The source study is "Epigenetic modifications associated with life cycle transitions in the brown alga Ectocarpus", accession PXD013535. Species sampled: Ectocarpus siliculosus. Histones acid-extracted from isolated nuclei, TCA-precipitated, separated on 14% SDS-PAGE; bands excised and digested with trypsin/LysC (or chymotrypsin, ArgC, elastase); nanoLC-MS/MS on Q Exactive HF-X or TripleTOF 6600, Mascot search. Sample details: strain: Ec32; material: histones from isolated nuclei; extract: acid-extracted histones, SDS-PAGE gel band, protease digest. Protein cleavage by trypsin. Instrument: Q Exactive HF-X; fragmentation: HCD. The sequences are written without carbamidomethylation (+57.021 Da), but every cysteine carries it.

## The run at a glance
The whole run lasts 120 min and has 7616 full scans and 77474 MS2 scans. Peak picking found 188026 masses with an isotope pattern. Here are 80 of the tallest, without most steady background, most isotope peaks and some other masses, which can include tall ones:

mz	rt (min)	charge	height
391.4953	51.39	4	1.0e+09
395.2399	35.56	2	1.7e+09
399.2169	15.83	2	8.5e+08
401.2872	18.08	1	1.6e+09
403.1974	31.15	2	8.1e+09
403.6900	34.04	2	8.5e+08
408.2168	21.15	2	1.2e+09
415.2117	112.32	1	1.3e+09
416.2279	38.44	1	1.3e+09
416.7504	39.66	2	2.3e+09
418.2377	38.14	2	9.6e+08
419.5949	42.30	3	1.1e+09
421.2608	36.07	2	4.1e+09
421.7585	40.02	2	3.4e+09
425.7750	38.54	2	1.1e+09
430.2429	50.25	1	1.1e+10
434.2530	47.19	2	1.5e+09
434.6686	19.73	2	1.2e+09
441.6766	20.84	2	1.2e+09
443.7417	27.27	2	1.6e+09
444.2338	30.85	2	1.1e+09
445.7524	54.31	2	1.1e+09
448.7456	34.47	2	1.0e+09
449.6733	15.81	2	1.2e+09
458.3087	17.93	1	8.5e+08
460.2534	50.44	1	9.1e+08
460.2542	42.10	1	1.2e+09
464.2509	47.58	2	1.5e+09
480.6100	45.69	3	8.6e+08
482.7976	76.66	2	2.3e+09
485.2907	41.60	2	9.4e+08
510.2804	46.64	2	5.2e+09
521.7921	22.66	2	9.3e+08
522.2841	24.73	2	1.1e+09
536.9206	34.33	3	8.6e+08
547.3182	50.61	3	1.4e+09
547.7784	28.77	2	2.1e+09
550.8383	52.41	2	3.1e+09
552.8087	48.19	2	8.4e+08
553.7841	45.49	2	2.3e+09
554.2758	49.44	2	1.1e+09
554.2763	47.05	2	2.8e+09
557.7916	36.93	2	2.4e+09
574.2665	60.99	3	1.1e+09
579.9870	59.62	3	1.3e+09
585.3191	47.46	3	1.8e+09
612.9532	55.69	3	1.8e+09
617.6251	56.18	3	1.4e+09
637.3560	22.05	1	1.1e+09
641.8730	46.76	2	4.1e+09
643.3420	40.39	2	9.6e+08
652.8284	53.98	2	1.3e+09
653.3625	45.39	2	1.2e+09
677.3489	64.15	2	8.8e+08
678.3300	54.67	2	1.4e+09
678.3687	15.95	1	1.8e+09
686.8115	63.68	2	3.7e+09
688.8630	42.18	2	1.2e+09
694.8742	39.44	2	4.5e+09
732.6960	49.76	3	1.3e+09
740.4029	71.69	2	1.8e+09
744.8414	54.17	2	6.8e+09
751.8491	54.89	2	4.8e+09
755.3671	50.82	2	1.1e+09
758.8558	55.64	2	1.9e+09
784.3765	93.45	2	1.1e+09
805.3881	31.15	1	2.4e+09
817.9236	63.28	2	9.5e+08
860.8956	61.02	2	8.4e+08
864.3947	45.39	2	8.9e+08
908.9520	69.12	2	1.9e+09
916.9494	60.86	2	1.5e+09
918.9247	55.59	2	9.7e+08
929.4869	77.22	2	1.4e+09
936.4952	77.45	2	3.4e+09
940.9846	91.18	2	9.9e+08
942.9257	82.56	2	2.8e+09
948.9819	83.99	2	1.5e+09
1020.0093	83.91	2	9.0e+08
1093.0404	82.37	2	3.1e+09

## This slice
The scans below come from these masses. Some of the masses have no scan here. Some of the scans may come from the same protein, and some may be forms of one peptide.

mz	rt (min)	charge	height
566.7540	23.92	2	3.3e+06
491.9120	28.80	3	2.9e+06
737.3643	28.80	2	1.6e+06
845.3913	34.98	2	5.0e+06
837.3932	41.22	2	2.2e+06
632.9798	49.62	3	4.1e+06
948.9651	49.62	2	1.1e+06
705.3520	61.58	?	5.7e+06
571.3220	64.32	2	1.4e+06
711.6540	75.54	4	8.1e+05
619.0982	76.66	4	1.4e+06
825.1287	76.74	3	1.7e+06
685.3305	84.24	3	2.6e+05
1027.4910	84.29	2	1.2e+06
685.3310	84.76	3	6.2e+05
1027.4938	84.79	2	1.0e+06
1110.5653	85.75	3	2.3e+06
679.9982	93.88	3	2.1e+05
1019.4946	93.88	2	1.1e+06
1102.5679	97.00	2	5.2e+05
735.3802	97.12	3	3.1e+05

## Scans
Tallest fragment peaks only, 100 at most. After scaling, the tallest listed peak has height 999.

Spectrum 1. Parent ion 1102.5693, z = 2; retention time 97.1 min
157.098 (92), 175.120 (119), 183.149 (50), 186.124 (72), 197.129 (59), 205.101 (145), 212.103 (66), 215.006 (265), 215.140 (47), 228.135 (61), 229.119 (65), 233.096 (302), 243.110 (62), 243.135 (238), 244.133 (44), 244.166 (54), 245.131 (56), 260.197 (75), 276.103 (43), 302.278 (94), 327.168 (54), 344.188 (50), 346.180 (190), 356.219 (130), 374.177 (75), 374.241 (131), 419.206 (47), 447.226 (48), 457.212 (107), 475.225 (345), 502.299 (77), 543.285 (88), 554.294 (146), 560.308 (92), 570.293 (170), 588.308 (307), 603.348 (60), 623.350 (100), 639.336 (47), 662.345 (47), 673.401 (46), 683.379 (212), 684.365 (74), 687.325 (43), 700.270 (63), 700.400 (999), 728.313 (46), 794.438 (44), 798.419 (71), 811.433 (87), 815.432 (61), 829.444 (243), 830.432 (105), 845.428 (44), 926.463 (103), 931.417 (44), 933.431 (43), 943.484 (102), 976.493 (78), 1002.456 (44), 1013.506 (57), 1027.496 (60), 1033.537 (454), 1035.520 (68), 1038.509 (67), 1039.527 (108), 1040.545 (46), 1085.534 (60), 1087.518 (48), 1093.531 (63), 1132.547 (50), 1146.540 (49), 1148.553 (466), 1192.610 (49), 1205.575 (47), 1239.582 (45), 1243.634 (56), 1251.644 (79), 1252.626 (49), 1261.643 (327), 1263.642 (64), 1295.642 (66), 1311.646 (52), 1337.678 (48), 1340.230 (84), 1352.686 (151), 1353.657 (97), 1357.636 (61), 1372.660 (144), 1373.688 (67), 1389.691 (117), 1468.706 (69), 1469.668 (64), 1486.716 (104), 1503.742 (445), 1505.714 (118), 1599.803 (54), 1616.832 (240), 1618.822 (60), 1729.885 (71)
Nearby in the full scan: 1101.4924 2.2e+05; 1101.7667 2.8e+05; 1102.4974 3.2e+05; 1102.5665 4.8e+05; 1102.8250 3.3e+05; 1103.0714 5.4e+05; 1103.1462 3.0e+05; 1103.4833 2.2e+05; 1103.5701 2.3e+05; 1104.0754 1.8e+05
Fragment assignments: [(260.197, "y2 +IK"), (374.241, "y3 +N"), (502.299, "y4 +Q"), (603.348, "y5 +T"), (700.400, "y6 +P"), (829.444, "y7 +E"), (1033.537, "y9 +GF"), (1148.553, "y10 +D"), (1261.643, "y11 +L"), (1389.691, "y12 +Q"), (1503.742, "y13 +N"), (1616.832, "y14 +L"), (233.096, "b2 +TM"), (346.180, "b3 +L"), (475.225, "b4 +E"), (588.308, "b5 +L"), (815.432, "b7 +LN"), (943.484, "b8 +Q"), (811.433, "y7-H2O"), (1243.634, "y11-H2O"), (1372.660, "y12-NH3"), (1599.803, "y14-NH3"), (457.212, "b4-H2O"), (570.293, "b5-H2O"), (683.379, "b6-H2O"), (798.419, "b7-NH3"), (926.463, "b8-NH3"), (1486.716, "b13-H2O"), (205.101, "a2"), (447.226, "a4"), (215.140, "internal LE-CO"), (228.135, "internal LN"), (229.119, "internal LD"), (243.110, "internal NQ"), (243.135, "internal LE"), (245.131, "internal ML"), (327.168, "internal PTQ"), (356.219, "internal LEL"), (374.177, "internal MLE"), (554.294, "internal PTQNI")]
Putative peptide: TMLELLNQLDGFEPTQNIK
Probability: 0.99
Competing matches: none close
From: AAA+ ATPase domain-containing protein (Esi_0031_0072, D8LKV9)

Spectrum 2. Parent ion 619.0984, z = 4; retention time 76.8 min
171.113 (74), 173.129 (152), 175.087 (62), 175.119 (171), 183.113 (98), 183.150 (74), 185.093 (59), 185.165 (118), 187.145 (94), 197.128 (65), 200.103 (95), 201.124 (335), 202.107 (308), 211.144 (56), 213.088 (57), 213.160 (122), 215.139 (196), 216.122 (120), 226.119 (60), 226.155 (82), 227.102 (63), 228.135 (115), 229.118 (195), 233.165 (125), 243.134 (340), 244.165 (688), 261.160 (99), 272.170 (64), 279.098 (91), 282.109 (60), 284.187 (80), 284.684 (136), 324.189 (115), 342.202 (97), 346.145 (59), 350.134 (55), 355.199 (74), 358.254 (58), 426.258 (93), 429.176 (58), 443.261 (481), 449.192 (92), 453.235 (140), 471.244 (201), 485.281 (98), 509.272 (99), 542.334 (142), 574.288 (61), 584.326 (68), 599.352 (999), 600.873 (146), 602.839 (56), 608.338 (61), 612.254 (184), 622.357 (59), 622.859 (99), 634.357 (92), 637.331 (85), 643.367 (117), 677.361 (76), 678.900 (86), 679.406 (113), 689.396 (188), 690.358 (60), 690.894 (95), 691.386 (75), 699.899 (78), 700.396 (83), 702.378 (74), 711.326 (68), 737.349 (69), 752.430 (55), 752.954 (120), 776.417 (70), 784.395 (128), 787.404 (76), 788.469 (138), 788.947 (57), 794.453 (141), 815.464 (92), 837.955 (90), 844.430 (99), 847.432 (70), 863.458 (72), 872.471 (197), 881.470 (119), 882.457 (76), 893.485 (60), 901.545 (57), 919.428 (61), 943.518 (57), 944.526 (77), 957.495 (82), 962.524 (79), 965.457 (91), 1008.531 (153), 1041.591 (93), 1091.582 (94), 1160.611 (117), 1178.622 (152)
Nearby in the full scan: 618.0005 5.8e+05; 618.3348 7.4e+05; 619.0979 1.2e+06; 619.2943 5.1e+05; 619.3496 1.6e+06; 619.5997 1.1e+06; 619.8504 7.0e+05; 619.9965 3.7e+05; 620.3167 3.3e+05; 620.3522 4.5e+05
Fragment assignments: [(244.165, "y2 +PK"), (443.261, "y4 +AQ"), (542.334, "y5 +V"), (599.352, "y6 +G"), (776.417, "y14++"), (229.118, "b2 +EV"), (342.202, "b3 +I"), (471.244, "b4 +E"), (584.326, "b5 +L"), (794.453, "b7 +PI"), (643.367, "b11++"), (699.899, "b12++ +L"), (837.955, "b14++ +FE"), (881.470, "b15++ +S"), (226.155, "y2-H2O"), (355.199, "y3-NH3"), (324.189, "b3-H2O"), (453.235, "b4-H2O"), (1041.591, "b9-H2O"), (634.357, "b11-H2O++"), (690.894, "b12-H2O++"), (691.386, "b12-NH3++"), (872.471, "b15-H2O++"), (201.124, "a2"), (228.135, "internal GVA"), (700.396, "b12++ isotope")]
Putative peptide: EVIELPIKHPELFESLGVAQPK
Probability: 0.99
Competing matches: none close
From: AAA+ ATPase domain-containing protein (Esi_0031_0072, D8LKV9)
Looks chimeric with: VPTPNVSVVDLTCTLDK/3 at m/z 619.99, with b2 197.128, b5 509.272, b6 608.338, y6 737.349, y8 965.457, b10 1008.531

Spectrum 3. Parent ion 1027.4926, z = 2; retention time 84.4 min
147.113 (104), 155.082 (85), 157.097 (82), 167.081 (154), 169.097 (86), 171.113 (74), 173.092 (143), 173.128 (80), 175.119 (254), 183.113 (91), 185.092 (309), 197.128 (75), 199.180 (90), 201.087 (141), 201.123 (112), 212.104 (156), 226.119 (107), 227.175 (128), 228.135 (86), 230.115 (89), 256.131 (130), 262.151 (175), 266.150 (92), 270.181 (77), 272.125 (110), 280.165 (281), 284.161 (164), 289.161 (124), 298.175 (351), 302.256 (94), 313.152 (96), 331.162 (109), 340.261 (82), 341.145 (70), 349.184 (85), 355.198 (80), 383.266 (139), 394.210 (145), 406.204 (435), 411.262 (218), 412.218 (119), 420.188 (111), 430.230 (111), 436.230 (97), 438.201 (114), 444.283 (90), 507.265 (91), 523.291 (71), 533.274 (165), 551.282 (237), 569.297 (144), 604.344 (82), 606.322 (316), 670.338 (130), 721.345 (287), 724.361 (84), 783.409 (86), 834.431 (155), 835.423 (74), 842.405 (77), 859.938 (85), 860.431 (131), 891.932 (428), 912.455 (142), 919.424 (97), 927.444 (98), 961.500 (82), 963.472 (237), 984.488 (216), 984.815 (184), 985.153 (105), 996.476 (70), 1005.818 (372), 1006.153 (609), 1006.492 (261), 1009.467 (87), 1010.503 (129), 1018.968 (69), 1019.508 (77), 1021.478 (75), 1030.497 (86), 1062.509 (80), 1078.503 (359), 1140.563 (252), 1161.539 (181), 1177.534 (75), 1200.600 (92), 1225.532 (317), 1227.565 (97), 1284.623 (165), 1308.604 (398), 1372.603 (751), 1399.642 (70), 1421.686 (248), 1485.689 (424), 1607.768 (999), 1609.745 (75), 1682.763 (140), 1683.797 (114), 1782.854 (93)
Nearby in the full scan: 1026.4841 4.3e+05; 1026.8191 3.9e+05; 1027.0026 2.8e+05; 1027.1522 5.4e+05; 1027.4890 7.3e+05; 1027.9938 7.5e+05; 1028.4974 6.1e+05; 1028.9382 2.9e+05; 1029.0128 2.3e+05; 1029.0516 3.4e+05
Fragment assignments: [(175.119, "y1 +R"), (262.151, "y2 +S"), (349.184, "y3 +S"), (406.204, "y4 +G"), (606.322, "y6 +SI"), (721.345, "y7 +D"), (834.431, "y8 +I"), (963.472, "y9 +E"), (1078.503, "y10 +D"), (1225.532, "y11 +M(ox)"), (1372.603, "y12 +F"), (1485.689, "y13 +I"), (1782.854, "y16 +PSI"), (891.932, "y16++"), (927.444, "y17++ +A"), (201.087, "b2 +EA"), (272.125, "b3 +A"), (569.297, "b6 +PSI"), (1161.539, "y11-CH4SO"), (1308.604, "y12-CH4SO"), (1421.686, "y13-CH4SO"), (859.938, "y16-CH4SO++"), (438.201, "b5-H2O"), (551.282, "b6-H2O"), (173.092, "a2"), (1018.968, "prec-NH3++"), (256.131, "internal APS"), (280.165, "internal PSI-H2O"), (298.175, "internal PSI"), (411.262, "internal PSII")]
Putative peptide: EAAPSIIFM(ox)DEIDSIGSSR
Probability: 0.99
Competing matches: none close
From: AAA+ ATPase domain-containing protein (Esi_0031_0072, D8LKV9)

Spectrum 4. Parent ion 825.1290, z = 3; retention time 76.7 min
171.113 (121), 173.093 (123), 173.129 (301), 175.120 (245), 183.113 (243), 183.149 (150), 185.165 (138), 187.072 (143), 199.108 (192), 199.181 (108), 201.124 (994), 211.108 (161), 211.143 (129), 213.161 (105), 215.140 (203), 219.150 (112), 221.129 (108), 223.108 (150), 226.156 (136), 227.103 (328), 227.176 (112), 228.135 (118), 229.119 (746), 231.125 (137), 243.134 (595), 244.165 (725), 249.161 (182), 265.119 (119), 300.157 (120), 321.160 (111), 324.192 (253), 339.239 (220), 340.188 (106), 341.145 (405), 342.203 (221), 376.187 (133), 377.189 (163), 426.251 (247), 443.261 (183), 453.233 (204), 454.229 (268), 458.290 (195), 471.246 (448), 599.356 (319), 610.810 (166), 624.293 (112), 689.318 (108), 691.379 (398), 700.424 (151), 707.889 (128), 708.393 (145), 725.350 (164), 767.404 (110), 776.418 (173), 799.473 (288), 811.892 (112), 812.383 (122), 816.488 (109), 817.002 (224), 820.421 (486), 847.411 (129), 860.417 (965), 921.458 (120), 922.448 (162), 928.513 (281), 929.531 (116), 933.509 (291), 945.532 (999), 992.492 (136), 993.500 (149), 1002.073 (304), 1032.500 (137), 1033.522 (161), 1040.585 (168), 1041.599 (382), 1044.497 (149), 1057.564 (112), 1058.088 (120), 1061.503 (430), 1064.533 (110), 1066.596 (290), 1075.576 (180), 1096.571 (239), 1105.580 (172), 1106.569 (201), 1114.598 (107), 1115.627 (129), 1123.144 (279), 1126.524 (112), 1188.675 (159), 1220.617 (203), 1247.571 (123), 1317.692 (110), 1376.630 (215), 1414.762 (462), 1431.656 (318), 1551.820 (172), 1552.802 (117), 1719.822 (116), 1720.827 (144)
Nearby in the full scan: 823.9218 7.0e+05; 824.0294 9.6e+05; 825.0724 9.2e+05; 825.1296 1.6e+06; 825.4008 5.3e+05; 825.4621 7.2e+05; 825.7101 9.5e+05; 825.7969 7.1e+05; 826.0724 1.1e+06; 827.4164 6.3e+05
Same neutral mass as scan 2, in a different charge state and at about the same time. The peaks in common include that scan's b2, b3, b4, y2, y4, y6 and y14++.
Fragment assignments: [(244.165, "y2 +PK"), (443.261, "y4 +AQ"), (599.356, "y6 +GV"), (799.473, "y8 +SL"), (928.513, "y9 +E"), (1075.576, "y10 +F"), (1188.675, "y11 +L"), (1317.692, "y12 +E"), (1414.762, "y13 +P"), (707.889, "y13++"), (1551.820, "y14 +H"), (776.418, "y14++"), (945.532, "y17++ +PIK"), (1002.073, "y18++ +L"), (1066.596, "y19++ +E"), (1123.144, "y20++ +I"), (229.119, "b2 +EV"), (342.203, "b3 +I"), (471.246, "b4 +E"), (1115.627, "b20++"), (226.156, "y2-H2O"), (1057.564, "y10-H2O"), (767.404, "y14-H2O++"), (1058.088, "y19-NH3++"), (1114.598, "y20-NH3++"), (211.108, "b2-H2O"), (324.192, "b3-H2O"), (453.233, "b4-H2O"), (1041.599, "b9-H2O"), (691.379, "b12-NH3++"), (201.124, "a2"), (171.113, "internal LG"), (183.149, "internal LP-CO"), (185.165, "internal VI-CO"), (199.108, "internal PE-CO"), (211.143, "internal LP"), (213.161, "internal VI"), (215.140, "internal IE-CO"), (227.103, "internal PE"), (228.135, "internal GVA"), (243.134, "internal IE"), (339.239, "internal PIK"), (340.188, "internal ELP"), (708.393, "y13++ isotope")]
Putative peptide: EVIELPIKHPELFESLGVAQPK
Probability: 0.99
Competing matches: none close
From: AAA+ ATPase domain-containing protein (Esi_0031_0072, D8LKV9)

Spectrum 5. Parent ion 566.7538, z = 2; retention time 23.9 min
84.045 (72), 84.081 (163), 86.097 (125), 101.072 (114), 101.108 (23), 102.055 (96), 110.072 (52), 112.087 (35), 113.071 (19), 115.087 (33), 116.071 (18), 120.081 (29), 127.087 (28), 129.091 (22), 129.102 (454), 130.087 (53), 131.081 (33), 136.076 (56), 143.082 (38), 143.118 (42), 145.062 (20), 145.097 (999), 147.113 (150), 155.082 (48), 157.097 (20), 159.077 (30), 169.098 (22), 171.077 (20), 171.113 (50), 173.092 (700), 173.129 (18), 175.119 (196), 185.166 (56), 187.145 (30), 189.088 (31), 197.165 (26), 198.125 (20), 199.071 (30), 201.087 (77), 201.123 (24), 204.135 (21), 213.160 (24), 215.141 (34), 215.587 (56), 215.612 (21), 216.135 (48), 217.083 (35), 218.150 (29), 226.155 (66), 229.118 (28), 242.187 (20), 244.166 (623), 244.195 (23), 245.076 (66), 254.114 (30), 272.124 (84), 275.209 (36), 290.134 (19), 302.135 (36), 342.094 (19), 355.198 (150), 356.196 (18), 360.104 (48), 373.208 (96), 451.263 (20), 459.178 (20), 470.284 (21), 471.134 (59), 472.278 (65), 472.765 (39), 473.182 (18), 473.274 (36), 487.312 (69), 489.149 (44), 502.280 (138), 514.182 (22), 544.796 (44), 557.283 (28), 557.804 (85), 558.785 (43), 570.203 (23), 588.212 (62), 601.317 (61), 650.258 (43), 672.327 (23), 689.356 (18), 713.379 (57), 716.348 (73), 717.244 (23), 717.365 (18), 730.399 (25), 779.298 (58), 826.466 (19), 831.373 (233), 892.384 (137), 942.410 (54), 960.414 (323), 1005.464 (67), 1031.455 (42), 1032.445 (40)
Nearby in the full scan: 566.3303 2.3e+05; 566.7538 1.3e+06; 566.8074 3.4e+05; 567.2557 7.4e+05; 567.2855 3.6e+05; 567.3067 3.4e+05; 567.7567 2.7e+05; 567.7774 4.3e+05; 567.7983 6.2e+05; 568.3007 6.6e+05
Fragment assignments: [(147.113, "y1 +K"), (244.166, "y2 +P"), (373.208, "y3 +E"), (472.278, "y4 +V"), (601.317, "y5 +E"), (716.348, "y6 +D"), (831.373, "y7 +D"), (960.414, "y8 +E"), (1031.455, "y9 +A"), (173.092, "b2 +TA"), (302.135, "b3 +E"), (129.102, "y1-H2O"), (130.087, "y1-NH3"), (226.155, "y2-H2O"), (355.198, "y3-H2O"), (942.410, "y8-H2O"), (155.082, "b2-H2O"), (514.182, "b5-H2O"), (145.097, "a2"), (201.087, "internal AE"), (201.123, "internal EV-CO"), (217.083, "internal ED-CO"), (229.118, "internal EV"), (245.076, "internal ED"), (342.094, "internal EDD-H2O"), (360.104, "internal EDD"), (489.149, "internal EDDE"), (84.045, "imm E-H2O"), (84.081, "imm K-NH3"), (101.108, "imm K"), (102.055, "imm E")]
Putative peptide: TAEDDEVEPK
Probability: 0.99
Competing matches: none close
From: ADP ribosyltransferase domain-containing protein (Esi_0125_0013, D7FIZ4)

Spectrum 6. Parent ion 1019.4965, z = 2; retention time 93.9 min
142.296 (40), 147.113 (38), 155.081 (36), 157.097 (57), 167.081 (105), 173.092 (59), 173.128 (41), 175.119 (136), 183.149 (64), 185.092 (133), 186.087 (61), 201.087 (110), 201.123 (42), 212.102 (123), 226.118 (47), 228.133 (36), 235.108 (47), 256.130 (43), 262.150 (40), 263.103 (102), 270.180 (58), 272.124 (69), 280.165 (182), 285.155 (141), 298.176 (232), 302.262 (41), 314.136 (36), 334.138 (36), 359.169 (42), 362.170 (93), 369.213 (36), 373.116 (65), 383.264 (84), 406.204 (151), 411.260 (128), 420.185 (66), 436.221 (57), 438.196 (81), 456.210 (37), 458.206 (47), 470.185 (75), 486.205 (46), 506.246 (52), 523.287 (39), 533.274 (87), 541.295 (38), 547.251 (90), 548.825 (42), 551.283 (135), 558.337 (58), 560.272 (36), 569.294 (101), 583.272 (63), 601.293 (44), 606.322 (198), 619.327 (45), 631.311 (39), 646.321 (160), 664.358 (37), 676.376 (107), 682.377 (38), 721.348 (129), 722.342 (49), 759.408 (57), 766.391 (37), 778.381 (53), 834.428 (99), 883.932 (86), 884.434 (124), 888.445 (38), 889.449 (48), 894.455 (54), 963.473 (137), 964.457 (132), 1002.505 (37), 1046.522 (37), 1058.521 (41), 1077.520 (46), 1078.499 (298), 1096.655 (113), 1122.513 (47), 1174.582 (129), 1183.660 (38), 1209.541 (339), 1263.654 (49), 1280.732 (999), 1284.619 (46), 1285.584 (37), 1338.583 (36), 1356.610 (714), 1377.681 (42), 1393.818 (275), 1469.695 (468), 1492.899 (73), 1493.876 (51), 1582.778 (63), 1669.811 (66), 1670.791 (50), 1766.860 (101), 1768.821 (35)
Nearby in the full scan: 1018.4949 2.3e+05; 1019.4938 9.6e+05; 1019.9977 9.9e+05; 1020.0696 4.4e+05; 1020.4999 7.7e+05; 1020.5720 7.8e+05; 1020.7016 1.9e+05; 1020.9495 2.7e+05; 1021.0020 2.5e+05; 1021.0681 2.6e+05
Compared with scan 3, the neutral mass is about 15.99 Da lighter. The peaks in common include scan 3's y1, y2, y4, y6, y7, y8, y9 and y10. Moved by the same mass, divided by the ion's charge: scan 3's y11 to 1209.541, y12 to 1356.610, y13 to 1469.695, y16 to 1766.860, y16++ to 883.932.
Fragment assignments: [(175.119, "y1 +R"), (262.150, "y2 +S"), (406.204, "y4 +GS"), (606.322, "y6 +SI"), (721.348, "y7 +D"), (834.428, "y8 +I"), (963.473, "y9 +E"), (1078.499, "y10 +D"), (1209.541, "y11 +M"), (1356.610, "y12 +F"), (1469.695, "y13 +I"), (1582.778, "y14 +I"), (1669.811, "y15 +S"), (1766.860, "y16 +P"), (883.932, "y16++"), (201.087, "b2 +EA"), (272.124, "b3 +A"), (456.210, "b5 +PS"), (569.294, "b6 +I"), (682.377, "b7 +I"), (438.196, "b5-H2O"), (551.283, "b6-H2O"), (173.092, "a2"), (541.295, "a6"), (256.130, "internal APS"), (280.165, "internal PSI-H2O"), (298.176, "internal PSI"), (369.213, "internal APSI"), (411.260, "internal PSII"), (884.434, "y16++ isotope")]
Putative peptide: EAAPSIIFMDEIDSIGSSR
Probability: 0.99
Competing matches: none close
From: AAA+ ATPase domain-containing protein (Esi_0031_0072, D8LKV9)
Looks chimeric with: DFVGQVLPSPAGAATGGLLLR/2 at m/z 1020.07, with b2 263.103, b3 362.170, b5 547.251, b6 646.321, b7 759.408, y14 1280.732, y15 1393.818

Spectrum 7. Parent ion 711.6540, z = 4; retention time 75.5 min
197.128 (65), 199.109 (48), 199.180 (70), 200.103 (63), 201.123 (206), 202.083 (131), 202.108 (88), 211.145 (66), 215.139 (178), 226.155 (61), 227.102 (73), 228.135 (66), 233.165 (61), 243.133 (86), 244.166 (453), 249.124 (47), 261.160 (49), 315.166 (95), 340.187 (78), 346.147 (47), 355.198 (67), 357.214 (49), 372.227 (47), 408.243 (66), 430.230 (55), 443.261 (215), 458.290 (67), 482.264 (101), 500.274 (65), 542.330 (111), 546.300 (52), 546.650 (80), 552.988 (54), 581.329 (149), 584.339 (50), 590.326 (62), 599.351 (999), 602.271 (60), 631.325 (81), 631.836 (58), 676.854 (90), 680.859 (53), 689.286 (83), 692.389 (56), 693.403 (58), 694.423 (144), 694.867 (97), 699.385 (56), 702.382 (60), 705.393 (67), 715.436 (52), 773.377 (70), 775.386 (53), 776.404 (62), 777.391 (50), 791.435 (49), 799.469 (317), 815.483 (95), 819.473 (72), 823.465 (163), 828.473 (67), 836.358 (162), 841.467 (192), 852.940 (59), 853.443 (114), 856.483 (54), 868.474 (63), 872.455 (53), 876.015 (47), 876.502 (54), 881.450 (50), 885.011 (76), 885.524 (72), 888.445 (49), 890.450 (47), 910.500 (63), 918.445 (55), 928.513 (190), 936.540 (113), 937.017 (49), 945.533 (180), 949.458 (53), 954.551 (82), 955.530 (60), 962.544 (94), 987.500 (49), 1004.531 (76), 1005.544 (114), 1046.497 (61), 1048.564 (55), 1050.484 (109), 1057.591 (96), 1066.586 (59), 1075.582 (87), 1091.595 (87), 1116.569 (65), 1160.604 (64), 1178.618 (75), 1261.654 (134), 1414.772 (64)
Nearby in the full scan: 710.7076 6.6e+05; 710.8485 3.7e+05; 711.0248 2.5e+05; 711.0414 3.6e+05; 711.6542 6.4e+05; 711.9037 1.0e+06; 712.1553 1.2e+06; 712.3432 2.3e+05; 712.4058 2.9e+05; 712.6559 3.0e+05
Relative to scan 4, this peptide measures about 370.22 Da heavier. Shared peaks include scan 4's y2, y4, y8, y9, y10, y13, y14++ and y17++. Shifted by that mass: scan 4's b4 to 841.467 (b7 here).
Fragment assignments: [(244.166, "y2 +PK"), (372.227, "y3 +Q"), (443.261, "y4 +A"), (542.330, "y5 +V"), (799.469, "y8 +SLG"), (928.513, "y9 +E"), (1075.582, "y10 +F"), (1414.772, "y13 +PEL"), (776.404, "y14++ +H"), (945.533, "y17++ +PIK"), (243.133, "b2 +EI"), (500.274, "b4 +KE"), (841.467, "b7 +VIE"), (954.551, "b8 +L"), (828.473, "b14++"), (885.011, "b15++ +L"), (1066.586, "b18++ +FES"), (226.155, "y2-H2O"), (355.198, "y3-NH3"), (910.500, "y9-H2O"), (937.017, "y17-NH3++"), (482.264, "b4-H2O"), (581.329, "b5-H2O"), (694.423, "b6-H2O"), (823.465, "b7-H2O"), (936.540, "b8-H2O"), (819.473, "b14-H2O++"), (876.015, "b15-H2O++"), (876.502, "b15-NH3++"), (1057.591, "b18-H2O++"), (215.139, "a2"), (199.109, "internal PE-CO"), (200.103, "internal AQ"), (201.123, "internal SL"), (211.145, "internal LP"), (227.102, "internal PE"), (228.135, "internal GVA"), (233.165, "internal LF-CO"), (261.160, "internal LF"), (340.187, "internal ELP"), (357.214, "internal KEV")]
Putative peptide: EIKEVIELPIKHPELFESLGVAQPK
Probability: 0.99
Competing matches: none close
From: AAA+ ATPase domain-containing protein (Esi_0031_0072, D8LKV9)

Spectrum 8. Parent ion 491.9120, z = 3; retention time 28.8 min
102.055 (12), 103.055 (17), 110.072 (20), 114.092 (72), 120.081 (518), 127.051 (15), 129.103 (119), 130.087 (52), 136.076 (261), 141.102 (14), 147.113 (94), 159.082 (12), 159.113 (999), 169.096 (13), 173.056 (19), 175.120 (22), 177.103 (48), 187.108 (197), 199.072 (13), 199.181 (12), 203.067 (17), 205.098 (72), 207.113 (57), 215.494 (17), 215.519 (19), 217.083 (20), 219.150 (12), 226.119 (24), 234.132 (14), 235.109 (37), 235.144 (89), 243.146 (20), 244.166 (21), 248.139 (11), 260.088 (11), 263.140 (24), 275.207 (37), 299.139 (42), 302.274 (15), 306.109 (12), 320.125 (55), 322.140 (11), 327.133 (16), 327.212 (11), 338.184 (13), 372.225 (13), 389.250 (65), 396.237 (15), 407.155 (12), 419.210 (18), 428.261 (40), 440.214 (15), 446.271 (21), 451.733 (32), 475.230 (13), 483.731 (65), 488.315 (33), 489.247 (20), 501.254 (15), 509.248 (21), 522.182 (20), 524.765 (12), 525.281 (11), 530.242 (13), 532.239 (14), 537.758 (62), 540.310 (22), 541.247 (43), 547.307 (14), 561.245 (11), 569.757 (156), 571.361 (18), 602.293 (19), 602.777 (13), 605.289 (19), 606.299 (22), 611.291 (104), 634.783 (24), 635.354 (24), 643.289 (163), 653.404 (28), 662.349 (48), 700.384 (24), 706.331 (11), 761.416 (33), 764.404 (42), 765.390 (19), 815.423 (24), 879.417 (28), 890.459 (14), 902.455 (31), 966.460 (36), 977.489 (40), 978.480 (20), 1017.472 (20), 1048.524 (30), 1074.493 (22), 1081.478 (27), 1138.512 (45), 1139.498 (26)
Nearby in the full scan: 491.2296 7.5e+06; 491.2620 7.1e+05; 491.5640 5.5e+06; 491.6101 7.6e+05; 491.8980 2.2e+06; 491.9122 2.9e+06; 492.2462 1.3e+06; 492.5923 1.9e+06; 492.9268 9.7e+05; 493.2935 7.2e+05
Fragment assignments: [(147.113, "y1 +K"), (275.207, "y2 +K"), (389.250, "y3 +N"), (446.271, "y4 +G"), (662.349, "y6 +TD"), (761.416, "y7 +V"), (890.459, "y8 +E"), (977.489, "y9 +S"), (489.247, "y9++"), (1048.524, "y10 +A"), (524.765, "y10++"), (606.299, "y11++ +Y"), (263.140, "b2 +VY"), (129.103, "y1-H2O"), (130.087, "y1-NH3"), (372.225, "y3-NH3"), (428.261, "y4-H2O"), (235.144, "a2"), (102.055, "imm E"), (136.076, "imm Y")]
Putative peptide: VYYASEVTDGNKK
Probability: 0.99
Competing matches: none close
From: ADP ribosyltransferase domain-containing protein (Esi_0125_0013, D7FIZ4)
Looks chimeric with: SVFGDSDEM(ox)VNKK/3 at m/z 491.23, with b2 187.108, y4 488.315, y5 635.354, y8 966.460, y9 1081.478

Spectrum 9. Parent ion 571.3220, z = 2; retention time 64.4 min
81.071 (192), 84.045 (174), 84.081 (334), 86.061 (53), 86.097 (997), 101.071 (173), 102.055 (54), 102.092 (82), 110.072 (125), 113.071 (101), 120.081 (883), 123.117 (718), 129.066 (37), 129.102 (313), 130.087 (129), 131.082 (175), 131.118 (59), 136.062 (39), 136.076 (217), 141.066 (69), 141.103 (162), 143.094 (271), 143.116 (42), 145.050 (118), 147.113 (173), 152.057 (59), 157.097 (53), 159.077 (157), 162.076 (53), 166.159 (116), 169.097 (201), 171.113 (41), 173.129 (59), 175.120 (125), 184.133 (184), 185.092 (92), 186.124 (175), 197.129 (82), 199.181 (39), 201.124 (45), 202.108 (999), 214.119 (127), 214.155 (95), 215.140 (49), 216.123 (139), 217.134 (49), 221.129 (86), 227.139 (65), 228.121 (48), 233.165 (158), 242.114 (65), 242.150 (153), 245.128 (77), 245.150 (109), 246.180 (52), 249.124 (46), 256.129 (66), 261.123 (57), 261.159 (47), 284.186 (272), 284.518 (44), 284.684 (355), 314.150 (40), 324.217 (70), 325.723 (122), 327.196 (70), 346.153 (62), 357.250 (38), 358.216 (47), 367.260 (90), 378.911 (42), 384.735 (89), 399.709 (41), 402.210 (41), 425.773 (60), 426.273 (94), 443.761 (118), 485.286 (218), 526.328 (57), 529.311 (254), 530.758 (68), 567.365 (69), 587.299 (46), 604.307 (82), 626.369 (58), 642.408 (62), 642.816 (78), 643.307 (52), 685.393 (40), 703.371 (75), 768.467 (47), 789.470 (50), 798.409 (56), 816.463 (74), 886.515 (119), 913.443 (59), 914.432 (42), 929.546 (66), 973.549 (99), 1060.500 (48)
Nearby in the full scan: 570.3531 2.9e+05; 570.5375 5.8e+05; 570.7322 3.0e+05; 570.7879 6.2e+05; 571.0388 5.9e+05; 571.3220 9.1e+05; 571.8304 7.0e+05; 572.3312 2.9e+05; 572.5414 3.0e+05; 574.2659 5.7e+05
Fragment assignments: [(175.120, "y1 +R"), (529.311, "y5"), (789.470, "y7 +FL"), (886.515, "y8 +P"), (443.761, "y8++"), (973.549, "y9 +S"), (169.097, "b2 +AP"), (256.129, "b3 +S"), (245.128, "y2-NH3"), (141.103, "a2"), (358.216, "internal PFL"), (86.097, "imm L/I"), (120.081, "imm F")]
Putative peptide: APSPFLPGLSR
Probability: 0.65
Competing matches: none close
From: START domain-containing protein (Esi_0234_0033, D7FSJ0), if the peptide is right

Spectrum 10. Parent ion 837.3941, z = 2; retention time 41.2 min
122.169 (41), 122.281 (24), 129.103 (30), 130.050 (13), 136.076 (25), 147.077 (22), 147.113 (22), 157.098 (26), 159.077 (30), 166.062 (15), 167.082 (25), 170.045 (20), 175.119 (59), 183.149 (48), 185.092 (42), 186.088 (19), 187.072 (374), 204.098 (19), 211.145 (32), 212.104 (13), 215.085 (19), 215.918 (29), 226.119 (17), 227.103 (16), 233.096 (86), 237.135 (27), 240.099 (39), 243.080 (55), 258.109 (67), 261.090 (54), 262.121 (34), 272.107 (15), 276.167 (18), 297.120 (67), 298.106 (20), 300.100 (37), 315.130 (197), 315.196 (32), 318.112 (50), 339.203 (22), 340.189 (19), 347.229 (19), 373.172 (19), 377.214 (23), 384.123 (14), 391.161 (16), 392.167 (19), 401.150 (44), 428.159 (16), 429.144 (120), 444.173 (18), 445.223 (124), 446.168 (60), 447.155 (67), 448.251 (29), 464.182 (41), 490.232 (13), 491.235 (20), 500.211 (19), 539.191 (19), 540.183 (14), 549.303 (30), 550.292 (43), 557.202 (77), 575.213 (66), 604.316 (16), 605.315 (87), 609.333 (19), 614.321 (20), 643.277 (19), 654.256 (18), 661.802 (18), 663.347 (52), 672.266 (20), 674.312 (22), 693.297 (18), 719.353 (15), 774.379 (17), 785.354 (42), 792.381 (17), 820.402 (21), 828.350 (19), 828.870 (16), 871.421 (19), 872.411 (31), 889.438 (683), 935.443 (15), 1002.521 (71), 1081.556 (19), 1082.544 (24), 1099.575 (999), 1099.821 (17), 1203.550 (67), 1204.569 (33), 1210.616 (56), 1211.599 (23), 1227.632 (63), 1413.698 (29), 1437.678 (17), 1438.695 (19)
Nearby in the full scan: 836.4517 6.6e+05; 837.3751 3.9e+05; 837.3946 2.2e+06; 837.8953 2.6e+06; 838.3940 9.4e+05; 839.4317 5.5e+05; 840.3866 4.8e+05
Fragment assignments: [(175.119, "y1 +R"), (276.167, "y2 +T"), (377.214, "y3 +T"), (448.251, "y4 +A"), (549.303, "y5 +T"), (663.347, "y6 +N"), (792.381, "y7 +E"), (889.438, "y8 +P"), (445.223, "y8++"), (1002.521, "y9 +L"), (1099.575, "y10 +P"), (550.292, "y10++"), (1227.632, "y11 +Q"), (614.321, "y11++"), (1413.698, "y13 +GE"), (261.090, "b2 +EM"), (318.112, "b3 +G"), (447.155, "b4 +E"), (575.213, "b5 +Q"), (672.266, "b6 +P"), (785.354, "b7 +L"), (774.379, "y7-H2O"), (871.421, "y8-H2O"), (872.411, "y8-NH3"), (1081.556, "y10-H2O"), (1082.544, "y10-NH3"), (1210.616, "y11-NH3"), (605.315, "y11-H2O++"), (243.080, "b2-H2O"), (300.100, "b3-H2O"), (429.144, "b4-H2O"), (557.202, "b5-H2O"), (654.256, "b6-H2O"), (233.096, "a2"), (159.077, "internal GE-CO"), (183.149, "internal PL-CO"), (187.072, "internal GE"), (211.145, "internal PL"), (226.119, "internal QP"), (227.103, "internal PE"), (240.099, "internal EQ-H2O"), (258.109, "internal EQ"), (297.120, "internal GEQ-H2O"), (315.130, "internal GEQ"), (339.203, "internal QPL"), (340.189, "internal LPE"), (446.168, "internal MGEQ")]
Putative peptide: EMGEQPLPENTATTR
Probability: 0.99
Competing matches: none close
From: ADP ribosyltransferase domain-containing protein (Esi_0125_0013, D7FIZ4)

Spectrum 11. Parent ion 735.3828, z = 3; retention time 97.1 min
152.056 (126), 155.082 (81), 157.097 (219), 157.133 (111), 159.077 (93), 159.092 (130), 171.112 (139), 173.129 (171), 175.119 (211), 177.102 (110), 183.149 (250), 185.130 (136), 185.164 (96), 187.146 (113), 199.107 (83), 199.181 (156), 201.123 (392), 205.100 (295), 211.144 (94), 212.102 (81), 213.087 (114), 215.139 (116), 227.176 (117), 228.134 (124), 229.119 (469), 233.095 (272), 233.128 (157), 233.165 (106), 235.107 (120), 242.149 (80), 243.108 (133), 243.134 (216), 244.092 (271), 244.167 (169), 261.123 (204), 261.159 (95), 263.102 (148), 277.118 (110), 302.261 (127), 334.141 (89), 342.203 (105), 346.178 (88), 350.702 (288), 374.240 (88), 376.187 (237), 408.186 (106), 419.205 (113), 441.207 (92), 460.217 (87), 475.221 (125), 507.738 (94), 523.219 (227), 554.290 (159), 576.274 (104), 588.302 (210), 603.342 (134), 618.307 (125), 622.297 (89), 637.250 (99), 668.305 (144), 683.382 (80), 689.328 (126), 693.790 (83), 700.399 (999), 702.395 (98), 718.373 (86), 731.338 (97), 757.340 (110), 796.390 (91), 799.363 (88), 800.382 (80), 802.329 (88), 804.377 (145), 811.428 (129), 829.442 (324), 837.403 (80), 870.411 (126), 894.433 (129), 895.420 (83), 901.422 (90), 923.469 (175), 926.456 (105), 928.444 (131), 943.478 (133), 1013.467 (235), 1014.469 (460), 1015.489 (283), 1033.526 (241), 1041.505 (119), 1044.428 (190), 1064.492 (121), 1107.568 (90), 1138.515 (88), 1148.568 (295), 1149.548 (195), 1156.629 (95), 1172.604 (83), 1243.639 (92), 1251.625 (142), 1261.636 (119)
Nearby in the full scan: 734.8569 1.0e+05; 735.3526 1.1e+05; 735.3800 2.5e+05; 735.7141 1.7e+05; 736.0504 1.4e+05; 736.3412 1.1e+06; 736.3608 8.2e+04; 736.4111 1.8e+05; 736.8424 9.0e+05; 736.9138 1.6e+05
The same neutral mass as scan 1, at another charge and at about the same time. The peaks in common include that scan's b8, y3, y5, y6, y7, y9, y10 and y11.
Fragment assignments: [(374.240, "y3 +NIK"), (603.342, "y5 +TQ"), (700.399, "y6 +P"), (350.702, "y6++"), (829.442, "y7 +E"), (1033.526, "y9 +GF"), (1148.568, "y10 +D"), (1261.636, "y11 +L"), (233.095, "b2 +TM"), (346.178, "b3 +L"), (475.221, "b4 +E"), (588.302, "b5 +L"), (943.478, "b8 +LNQ"), (811.428, "y7-H2O"), (1243.639, "y11-H2O"), (683.382, "b6-H2O"), (926.456, "b8-NH3"), (205.100, "a2"), (334.141, "internal GFE"), (441.207, "internal PTQN"), (554.290, "internal PTQNI")]
Putative peptide: TMLELLNQLDGFEPTQNIK
Probability: 0.99
Competing matches: none close
From: AAA+ ATPase domain-containing protein (Esi_0031_0072, D8LKV9)

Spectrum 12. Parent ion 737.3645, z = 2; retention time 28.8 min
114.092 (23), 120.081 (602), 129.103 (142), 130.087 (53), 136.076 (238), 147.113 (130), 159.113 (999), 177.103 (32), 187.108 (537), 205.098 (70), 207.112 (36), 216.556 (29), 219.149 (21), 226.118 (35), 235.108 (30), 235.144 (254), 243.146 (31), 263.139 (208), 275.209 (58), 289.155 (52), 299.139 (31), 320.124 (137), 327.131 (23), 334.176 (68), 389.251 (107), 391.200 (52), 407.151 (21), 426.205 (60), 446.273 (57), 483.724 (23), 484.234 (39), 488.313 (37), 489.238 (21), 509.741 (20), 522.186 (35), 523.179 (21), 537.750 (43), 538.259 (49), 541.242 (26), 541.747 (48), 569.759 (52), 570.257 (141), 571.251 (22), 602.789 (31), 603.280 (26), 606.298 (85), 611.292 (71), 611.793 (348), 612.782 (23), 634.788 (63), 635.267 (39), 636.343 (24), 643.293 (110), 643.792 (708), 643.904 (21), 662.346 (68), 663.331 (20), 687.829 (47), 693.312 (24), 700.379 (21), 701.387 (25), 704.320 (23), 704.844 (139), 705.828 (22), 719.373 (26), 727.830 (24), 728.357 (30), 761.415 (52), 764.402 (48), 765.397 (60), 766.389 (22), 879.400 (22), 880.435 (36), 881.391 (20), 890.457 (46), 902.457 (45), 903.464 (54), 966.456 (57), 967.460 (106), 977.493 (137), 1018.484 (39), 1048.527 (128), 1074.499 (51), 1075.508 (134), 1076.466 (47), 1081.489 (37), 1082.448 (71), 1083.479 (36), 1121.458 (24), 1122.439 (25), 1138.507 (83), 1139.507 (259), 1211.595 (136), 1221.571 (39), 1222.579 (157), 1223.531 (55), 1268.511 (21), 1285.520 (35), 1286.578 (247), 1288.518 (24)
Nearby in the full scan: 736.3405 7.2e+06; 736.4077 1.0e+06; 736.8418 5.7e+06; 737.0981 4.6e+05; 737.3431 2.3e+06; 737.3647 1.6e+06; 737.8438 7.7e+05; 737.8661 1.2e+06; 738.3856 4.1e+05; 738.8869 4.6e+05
Same neutral mass as scan 8, in a different charge state and at about the same time. The peaks in common include that scan's y3, y4, y6, y7, y8, y9, y10 and y11++.
Fragment assignments: [(147.113, "y1 +K"), (275.209, "y2 +K"), (389.251, "y3 +N"), (446.273, "y4 +G"), (662.346, "y6 +TD"), (761.415, "y7 +V"), (890.457, "y8 +E"), (977.493, "y9 +S"), (1048.527, "y10 +A"), (1211.595, "y11 +Y"), (606.298, "y11++"), (687.829, "y12++ +Y"), (263.139, "b2 +VY"), (426.205, "b3 +Y"), (129.103, "y1-H2O"), (130.087, "y1-NH3"), (235.144, "a2"), (728.357, "prec-H2O++"), (136.076, "imm Y")]
Putative peptide: VYYASEVTDGNKK
Probability: 0.99
Competing matches: none close
From: ADP ribosyltransferase domain-containing protein (Esi_0125_0013, D7FIZ4)
Looks chimeric with: SVFGDSDEM(ox)VNKK/2 at m/z 736.34, with b2 187.108, b3 334.176, b4 391.200, y6 764.402, y8 966.456, y9 1081.489, y10 1138.507

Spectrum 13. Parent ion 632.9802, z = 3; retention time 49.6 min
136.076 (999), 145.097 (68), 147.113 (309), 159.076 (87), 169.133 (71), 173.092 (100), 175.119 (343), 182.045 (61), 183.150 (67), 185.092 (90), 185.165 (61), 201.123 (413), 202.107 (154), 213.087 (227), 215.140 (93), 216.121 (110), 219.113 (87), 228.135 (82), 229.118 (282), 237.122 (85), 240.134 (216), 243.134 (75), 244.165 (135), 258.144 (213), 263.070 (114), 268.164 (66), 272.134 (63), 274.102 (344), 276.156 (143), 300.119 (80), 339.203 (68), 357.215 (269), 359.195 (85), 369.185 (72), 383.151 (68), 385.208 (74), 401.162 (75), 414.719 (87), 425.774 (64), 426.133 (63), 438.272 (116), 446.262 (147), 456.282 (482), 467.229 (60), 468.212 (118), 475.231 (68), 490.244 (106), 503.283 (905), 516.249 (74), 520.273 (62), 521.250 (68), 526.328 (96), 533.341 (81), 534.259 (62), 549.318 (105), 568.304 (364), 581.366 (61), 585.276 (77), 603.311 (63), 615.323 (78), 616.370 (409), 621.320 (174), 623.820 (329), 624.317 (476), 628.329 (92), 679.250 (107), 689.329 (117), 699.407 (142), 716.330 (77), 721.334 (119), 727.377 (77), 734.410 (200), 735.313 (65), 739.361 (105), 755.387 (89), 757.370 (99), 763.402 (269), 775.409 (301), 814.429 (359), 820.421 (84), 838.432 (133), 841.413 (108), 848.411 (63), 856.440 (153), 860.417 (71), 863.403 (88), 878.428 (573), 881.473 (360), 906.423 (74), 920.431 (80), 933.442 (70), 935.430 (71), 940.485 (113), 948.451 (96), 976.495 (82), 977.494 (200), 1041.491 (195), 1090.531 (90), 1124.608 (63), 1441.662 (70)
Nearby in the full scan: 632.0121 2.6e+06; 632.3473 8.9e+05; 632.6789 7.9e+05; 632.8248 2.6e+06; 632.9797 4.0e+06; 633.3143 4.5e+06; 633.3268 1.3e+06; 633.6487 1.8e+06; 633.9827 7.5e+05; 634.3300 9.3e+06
Fragment assignments: [(147.113, "y1 +K"), (276.156, "y2 +E"), (446.262, "y4 +GL"), (503.283, "y5 +G"), (616.370, "y6 +I"), (763.402, "y7 +M(ox)"), (878.428, "y8 +D"), (1041.491, "y9 +Y"), (521.250, "y9++"), (1441.662, "y13"), (721.334, "y13++"), (229.118, "b2 +VE"), (357.215, "b3 +K"), (456.282, "b4 +V"), (755.387, "b7 +PDS"), (856.440, "b8 +T"), (258.144, "y2-H2O"), (699.407, "y7-CH4SO"), (814.429, "y8-CH4SO"), (860.417, "y8-H2O"), (977.494, "y9-CH4SO"), (689.329, "y13-CH4SO++"), (339.203, "b3-H2O"), (438.272, "b4-H2O"), (268.164, "b5-H2O++"), (838.432, "b8-H2O"), (201.123, "a2"), (185.092, "internal PD-CO"), (213.087, "internal PD"), (215.140, "internal LE-CO"), (228.135, "internal IGG"), (243.134, "internal LE"), (263.070, "internal DM(ox)"), (300.119, "internal PDS"), (426.133, "internal YDM(ox)"), (136.076, "imm Y")]
Putative peptide: VEKVPDSTYDM(ox)IGGLEK
Probability: 0.99
Competing matches: none close
From: AAA+ ATPase domain-containing protein (Esi_0031_0072, D8LKV9)

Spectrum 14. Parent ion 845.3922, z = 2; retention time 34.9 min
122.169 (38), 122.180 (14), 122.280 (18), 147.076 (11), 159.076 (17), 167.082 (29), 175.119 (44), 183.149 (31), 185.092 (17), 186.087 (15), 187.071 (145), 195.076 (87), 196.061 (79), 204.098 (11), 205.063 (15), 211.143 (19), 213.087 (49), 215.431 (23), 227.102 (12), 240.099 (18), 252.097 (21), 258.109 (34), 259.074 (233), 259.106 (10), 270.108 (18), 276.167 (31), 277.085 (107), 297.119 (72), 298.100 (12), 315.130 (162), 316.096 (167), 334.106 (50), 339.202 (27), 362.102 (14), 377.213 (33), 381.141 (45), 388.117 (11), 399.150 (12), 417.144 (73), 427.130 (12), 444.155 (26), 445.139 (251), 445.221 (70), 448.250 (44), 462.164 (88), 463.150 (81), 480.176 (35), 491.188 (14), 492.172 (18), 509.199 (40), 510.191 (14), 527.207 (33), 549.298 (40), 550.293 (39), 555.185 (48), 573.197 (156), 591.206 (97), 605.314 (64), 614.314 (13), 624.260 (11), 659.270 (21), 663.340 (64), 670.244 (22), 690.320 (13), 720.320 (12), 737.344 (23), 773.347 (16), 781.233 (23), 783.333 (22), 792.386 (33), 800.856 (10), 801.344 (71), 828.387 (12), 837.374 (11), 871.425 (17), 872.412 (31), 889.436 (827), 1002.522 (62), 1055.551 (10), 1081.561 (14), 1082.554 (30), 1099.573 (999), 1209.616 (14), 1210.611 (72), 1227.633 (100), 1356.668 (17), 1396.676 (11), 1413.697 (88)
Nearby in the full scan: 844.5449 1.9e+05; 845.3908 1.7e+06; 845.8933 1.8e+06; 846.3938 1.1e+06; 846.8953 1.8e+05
Against scan 10, the neutral mass is about 16.00 Da heavier. Recurring here: that scan's y8, y8++, y9, y10, y10++, y11, y11++ and y13. Moved by the same mass: scan 10's b2 to 277.085, b3 to 334.106, b4 to 463.150, b5 to 591.206, b7 to 801.344.
Fragment assignments: [(175.119, "y1 +R"), (276.167, "y2 +T"), (377.213, "y3 +T"), (448.250, "y4 +A"), (549.298, "y5 +T"), (663.340, "y6 +N"), (792.386, "y7 +E"), (889.436, "y8 +P"), (445.221, "y8++"), (1002.522, "y9 +L"), (1099.573, "y10 +P"), (550.293, "y10++"), (1227.633, "y11 +Q"), (614.314, "y11++"), (1356.668, "y12 +E"), (1413.697, "y13 +G"), (277.085, "b2 +EM(ox)"), (334.106, "b3 +G"), (463.150, "b4 +E"), (591.206, "b5 +Q"), (801.344, "b7 +PL"), (871.425, "y8-H2O"), (872.412, "y8-NH3"), (1081.561, "y10-H2O"), (1082.554, "y10-NH3"), (1209.616, "y11-H2O"), (1210.611, "y11-NH3"), (605.314, "y11-H2O++"), (1396.676, "y13-NH3"), (213.087, "b2-CH4SO"), (259.074, "b2-H2O"), (270.108, "b3-CH4SO"), (316.096, "b3-H2O"), (399.150, "b4-CH4SO"), (445.139, "b4-H2O"), (527.207, "b5-CH4SO"), (573.197, "b5-H2O"), (624.260, "b6-CH4SO"), (670.244, "b6-H2O"), (737.344, "b7-CH4SO"), (783.333, "b7-H2O"), (773.347, "a7"), (159.076, "internal GE-CO"), (183.149, "internal PL-CO"), (187.071, "internal GE"), (205.063, "internal M(ox)G"), (211.143, "internal PL"), (227.102, "internal PE"), (240.099, "internal EQ-H2O"), (258.109, "internal EQ"), (297.119, "internal GEQ-H2O"), (315.130, "internal GEQ"), (339.202, "internal QPL"), (462.164, "internal M(ox)GEQ")]
Putative peptide: EM(ox)GEQPLPENTATTR
Probability: 0.99
Competing matches: none close
From: ADP ribosyltransferase domain-containing protein (Esi_0125_0013, D7FIZ4)

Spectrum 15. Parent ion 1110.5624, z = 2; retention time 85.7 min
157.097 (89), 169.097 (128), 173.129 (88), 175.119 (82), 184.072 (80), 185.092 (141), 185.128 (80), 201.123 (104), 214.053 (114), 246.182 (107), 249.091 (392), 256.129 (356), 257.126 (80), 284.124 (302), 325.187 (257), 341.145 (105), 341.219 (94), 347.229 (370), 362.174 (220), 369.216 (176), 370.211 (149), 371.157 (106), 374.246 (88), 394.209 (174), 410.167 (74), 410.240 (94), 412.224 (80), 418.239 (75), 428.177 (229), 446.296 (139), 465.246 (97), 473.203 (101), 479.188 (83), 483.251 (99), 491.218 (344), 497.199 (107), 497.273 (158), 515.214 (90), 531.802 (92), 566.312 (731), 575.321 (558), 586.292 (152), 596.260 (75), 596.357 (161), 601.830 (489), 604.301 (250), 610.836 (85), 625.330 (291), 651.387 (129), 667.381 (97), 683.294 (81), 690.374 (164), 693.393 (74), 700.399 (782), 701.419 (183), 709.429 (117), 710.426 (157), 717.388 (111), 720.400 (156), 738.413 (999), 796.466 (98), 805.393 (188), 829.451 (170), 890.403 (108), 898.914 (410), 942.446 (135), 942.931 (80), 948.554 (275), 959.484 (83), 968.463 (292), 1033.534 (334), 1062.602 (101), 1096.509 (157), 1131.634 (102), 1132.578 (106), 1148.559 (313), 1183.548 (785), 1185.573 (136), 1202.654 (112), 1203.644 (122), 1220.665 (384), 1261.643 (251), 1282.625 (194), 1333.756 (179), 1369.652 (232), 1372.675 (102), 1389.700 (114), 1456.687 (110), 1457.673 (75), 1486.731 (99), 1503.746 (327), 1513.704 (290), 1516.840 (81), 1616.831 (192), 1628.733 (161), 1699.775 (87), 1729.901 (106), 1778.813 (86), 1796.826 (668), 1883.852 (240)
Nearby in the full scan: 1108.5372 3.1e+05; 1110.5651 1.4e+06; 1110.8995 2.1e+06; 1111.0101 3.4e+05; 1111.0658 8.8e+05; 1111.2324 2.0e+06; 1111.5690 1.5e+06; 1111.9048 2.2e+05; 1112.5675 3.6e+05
Relative to scan 11, the neutral mass is about 15.98 Da heavier. Shared peaks include scan 11's y6, y9, y10 and y11. Shifted by that mass: scan 11's b8 to 959.484.
Fragment assignments: [(700.399, "y6"), (1033.534, "y9 +GFE"), (1148.559, "y10 +D"), (1261.643, "y11 +L"), (1389.700, "y12 +Q"), (1503.746, "y13 +N"), (1616.831, "y14 +L"), (1729.901, "y15 +L"), (249.091, "b2 +TM(ox)"), (362.174, "b3 +L"), (491.218, "b4 +E"), (604.301, "b5 +L"), (717.388, "b6 +L"), (959.484, "b8 +NQ"), (1372.675, "y12-NH3"), (1486.731, "y13-NH3"), (473.203, "b4-H2O"), (586.292, "b5-H2O"), (341.219, "internal LLN")]
Putative peptide: TM(ox)LELLNQLDGFEPTQNIK
Probability: 0.99
Competing matches: none close
From: AAA+ ATPase domain-containing protein (Esi_0031_0072, D8LKV9)
Looks chimeric with: SPAIQQLPINSAILSPADGSSVSQYDDEVTVK/3 at m/z 1110.57, with b2 185.092, y2 246.182, b3 256.129, y3 347.229, b4 369.216, y4 446.296, b5 497.273, b6 625.330, b7 738.413, y7 805.393, b9 948.554, y8 968.463, b10 1062.602, y10 1183.548, b12 1220.665, y11 1282.625, b13 1333.756, y12 1369.652, y13 1456.687, y14 1513.704, y15 1628.733, y16 1699.775, y17 1796.826, y18 1883.852

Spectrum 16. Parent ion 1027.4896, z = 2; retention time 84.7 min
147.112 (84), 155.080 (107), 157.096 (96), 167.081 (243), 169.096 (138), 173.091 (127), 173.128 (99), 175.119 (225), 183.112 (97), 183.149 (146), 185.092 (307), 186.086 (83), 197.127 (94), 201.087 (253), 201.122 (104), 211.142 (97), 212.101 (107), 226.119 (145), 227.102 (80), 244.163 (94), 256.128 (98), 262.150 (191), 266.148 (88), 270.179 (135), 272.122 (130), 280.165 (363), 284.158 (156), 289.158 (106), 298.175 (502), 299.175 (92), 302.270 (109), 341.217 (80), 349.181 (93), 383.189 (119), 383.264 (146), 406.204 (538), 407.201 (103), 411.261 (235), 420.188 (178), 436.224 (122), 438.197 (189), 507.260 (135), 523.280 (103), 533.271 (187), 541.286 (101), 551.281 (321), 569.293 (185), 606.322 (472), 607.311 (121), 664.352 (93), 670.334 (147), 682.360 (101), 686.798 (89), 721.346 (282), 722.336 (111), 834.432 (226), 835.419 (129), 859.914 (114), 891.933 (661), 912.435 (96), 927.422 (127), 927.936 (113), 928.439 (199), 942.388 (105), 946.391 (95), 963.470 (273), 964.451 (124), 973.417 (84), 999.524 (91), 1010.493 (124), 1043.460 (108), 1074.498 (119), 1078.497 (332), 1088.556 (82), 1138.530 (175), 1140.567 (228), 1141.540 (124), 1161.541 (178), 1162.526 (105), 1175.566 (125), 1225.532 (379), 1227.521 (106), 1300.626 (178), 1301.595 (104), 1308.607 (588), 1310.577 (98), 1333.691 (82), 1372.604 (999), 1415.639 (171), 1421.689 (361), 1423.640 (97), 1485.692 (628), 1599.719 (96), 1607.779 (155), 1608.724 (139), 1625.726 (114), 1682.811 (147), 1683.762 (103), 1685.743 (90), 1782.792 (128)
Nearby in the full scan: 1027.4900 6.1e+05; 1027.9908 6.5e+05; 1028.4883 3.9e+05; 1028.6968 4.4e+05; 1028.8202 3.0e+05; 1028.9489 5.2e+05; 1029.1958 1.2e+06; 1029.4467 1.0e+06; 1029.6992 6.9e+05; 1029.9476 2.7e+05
Same precursor as scan 3 and at about the same time. Shared peaks include that scan's y7, y8, y9, y10, y11, y12, y13 and y16++.
Fragment assignments: [(175.119, "y1 +R"), (262.150, "y2 +S"), (349.181, "y3 +S"), (406.204, "y4 +G"), (606.322, "y6 +SI"), (721.346, "y7 +D"), (834.432, "y8 +I"), (963.470, "y9 +E"), (1078.497, "y10 +D"), (1225.532, "y11 +M(ox)"), (1372.604, "y12 +F"), (686.798, "y12++"), (1485.692, "y13 +I"), (891.933, "y16++ +PSI"), (201.087, "b2 +EA"), (272.122, "b3 +A"), (569.293, "b6 +PSI"), (1161.541, "y11-CH4SO"), (1308.607, "y12-CH4SO"), (1421.689, "y13-CH4SO"), (438.197, "b5-H2O"), (551.281, "b6-H2O"), (173.091, "a2"), (256.128, "internal APS"), (280.165, "internal PSI-H2O"), (298.175, "internal PSI"), (411.261, "internal PSII")]
Putative peptide: EAAPSIIFM(ox)DEIDSIGSSR
Probability: 0.99
Competing matches: none close
From: AAA+ ATPase domain-containing protein (Esi_0031_0072, D8LKV9)

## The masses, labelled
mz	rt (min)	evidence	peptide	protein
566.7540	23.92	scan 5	TAEDDEVEPK	ADP ribosyltransferase domain-containing protein (D7FIZ4)
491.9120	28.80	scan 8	VYYASEVTDGNKK	ADP ribosyltransferase domain-containing protein (D7FIZ4)
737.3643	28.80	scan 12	VYYASEVTDGNKK	ADP ribosyltransferase domain-containing protein (D7FIZ4)
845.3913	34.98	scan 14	EM(ox)GEQPLPENTATTR	ADP ribosyltransferase domain-containing protein (D7FIZ4)
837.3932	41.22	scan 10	EMGEQPLPENTATTR	ADP ribosyltransferase domain-containing protein (D7FIZ4)
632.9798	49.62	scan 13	VEKVPDSTYDM(ox)IGGLEK	AAA+ ATPase domain-containing protein (D8LKV9)
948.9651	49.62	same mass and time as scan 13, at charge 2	VEKVPDSTYDM(ox)IGGLEK	AAA+ ATPase domain-containing protein (D8LKV9)
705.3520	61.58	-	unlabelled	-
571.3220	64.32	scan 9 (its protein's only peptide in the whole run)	APSPFLPGLSR (uncertain)	START domain-containing protein (D7FSJ0), if the peptide is right (rests on one peptide)
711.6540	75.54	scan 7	EIKEVIELPIKHPELFESLGVAQPK	AAA+ ATPase domain-containing protein (D8LKV9)
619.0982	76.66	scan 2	EVIELPIKHPELFESLGVAQPK	AAA+ ATPase domain-containing protein (D8LKV9)
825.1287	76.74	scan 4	EVIELPIKHPELFESLGVAQPK	AAA+ ATPase domain-containing protein (D8LKV9)
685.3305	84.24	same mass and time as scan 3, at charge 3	EAAPSIIFM(ox)DEIDSIGSSR	AAA+ ATPase domain-containing protein (D8LKV9)
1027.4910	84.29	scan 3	EAAPSIIFM(ox)DEIDSIGSSR	AAA+ ATPase domain-containing protein (D8LKV9)
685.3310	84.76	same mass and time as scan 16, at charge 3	EAAPSIIFM(ox)DEIDSIGSSR	AAA+ ATPase domain-containing protein (D8LKV9)
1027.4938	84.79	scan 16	EAAPSIIFM(ox)DEIDSIGSSR	AAA+ ATPase domain-containing protein (D8LKV9)
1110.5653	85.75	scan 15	TM(ox)LELLNQLDGFEPTQNIK	AAA+ ATPase domain-containing protein (D8LKV9)
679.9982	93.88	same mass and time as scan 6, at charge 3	EAAPSIIFMDEIDSIGSSR	AAA+ ATPase domain-containing protein (D8LKV9)
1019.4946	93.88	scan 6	EAAPSIIFMDEIDSIGSSR	AAA+ ATPase domain-containing protein (D8LKV9)
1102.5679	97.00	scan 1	TMLELLNQLDGFEPTQNIK	AAA+ ATPase domain-containing protein (D8LKV9)
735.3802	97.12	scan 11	TMLELLNQLDGFEPTQNIK	AAA+ ATPase domain-containing protein (D8LKV9)

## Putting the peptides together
- Scans 1, 2, 3, 4, 6, 7, 11, 13, 15 and 16: 5 peptides of AAA+ ATPase domain-containing protein (Esi_0031_0072, D8LKV9). These scans cover residues 132-148, 152-176, 232-250 and 264-282 of its 398 residues.
- Scans 5, 8, 10, 12 and 14: 3 peptides of ADP ribosyltransferase domain-containing protein (Esi_0125_0013, D7FIZ4). These scans cover residues 50-72 and 78-92 of its 379 residues.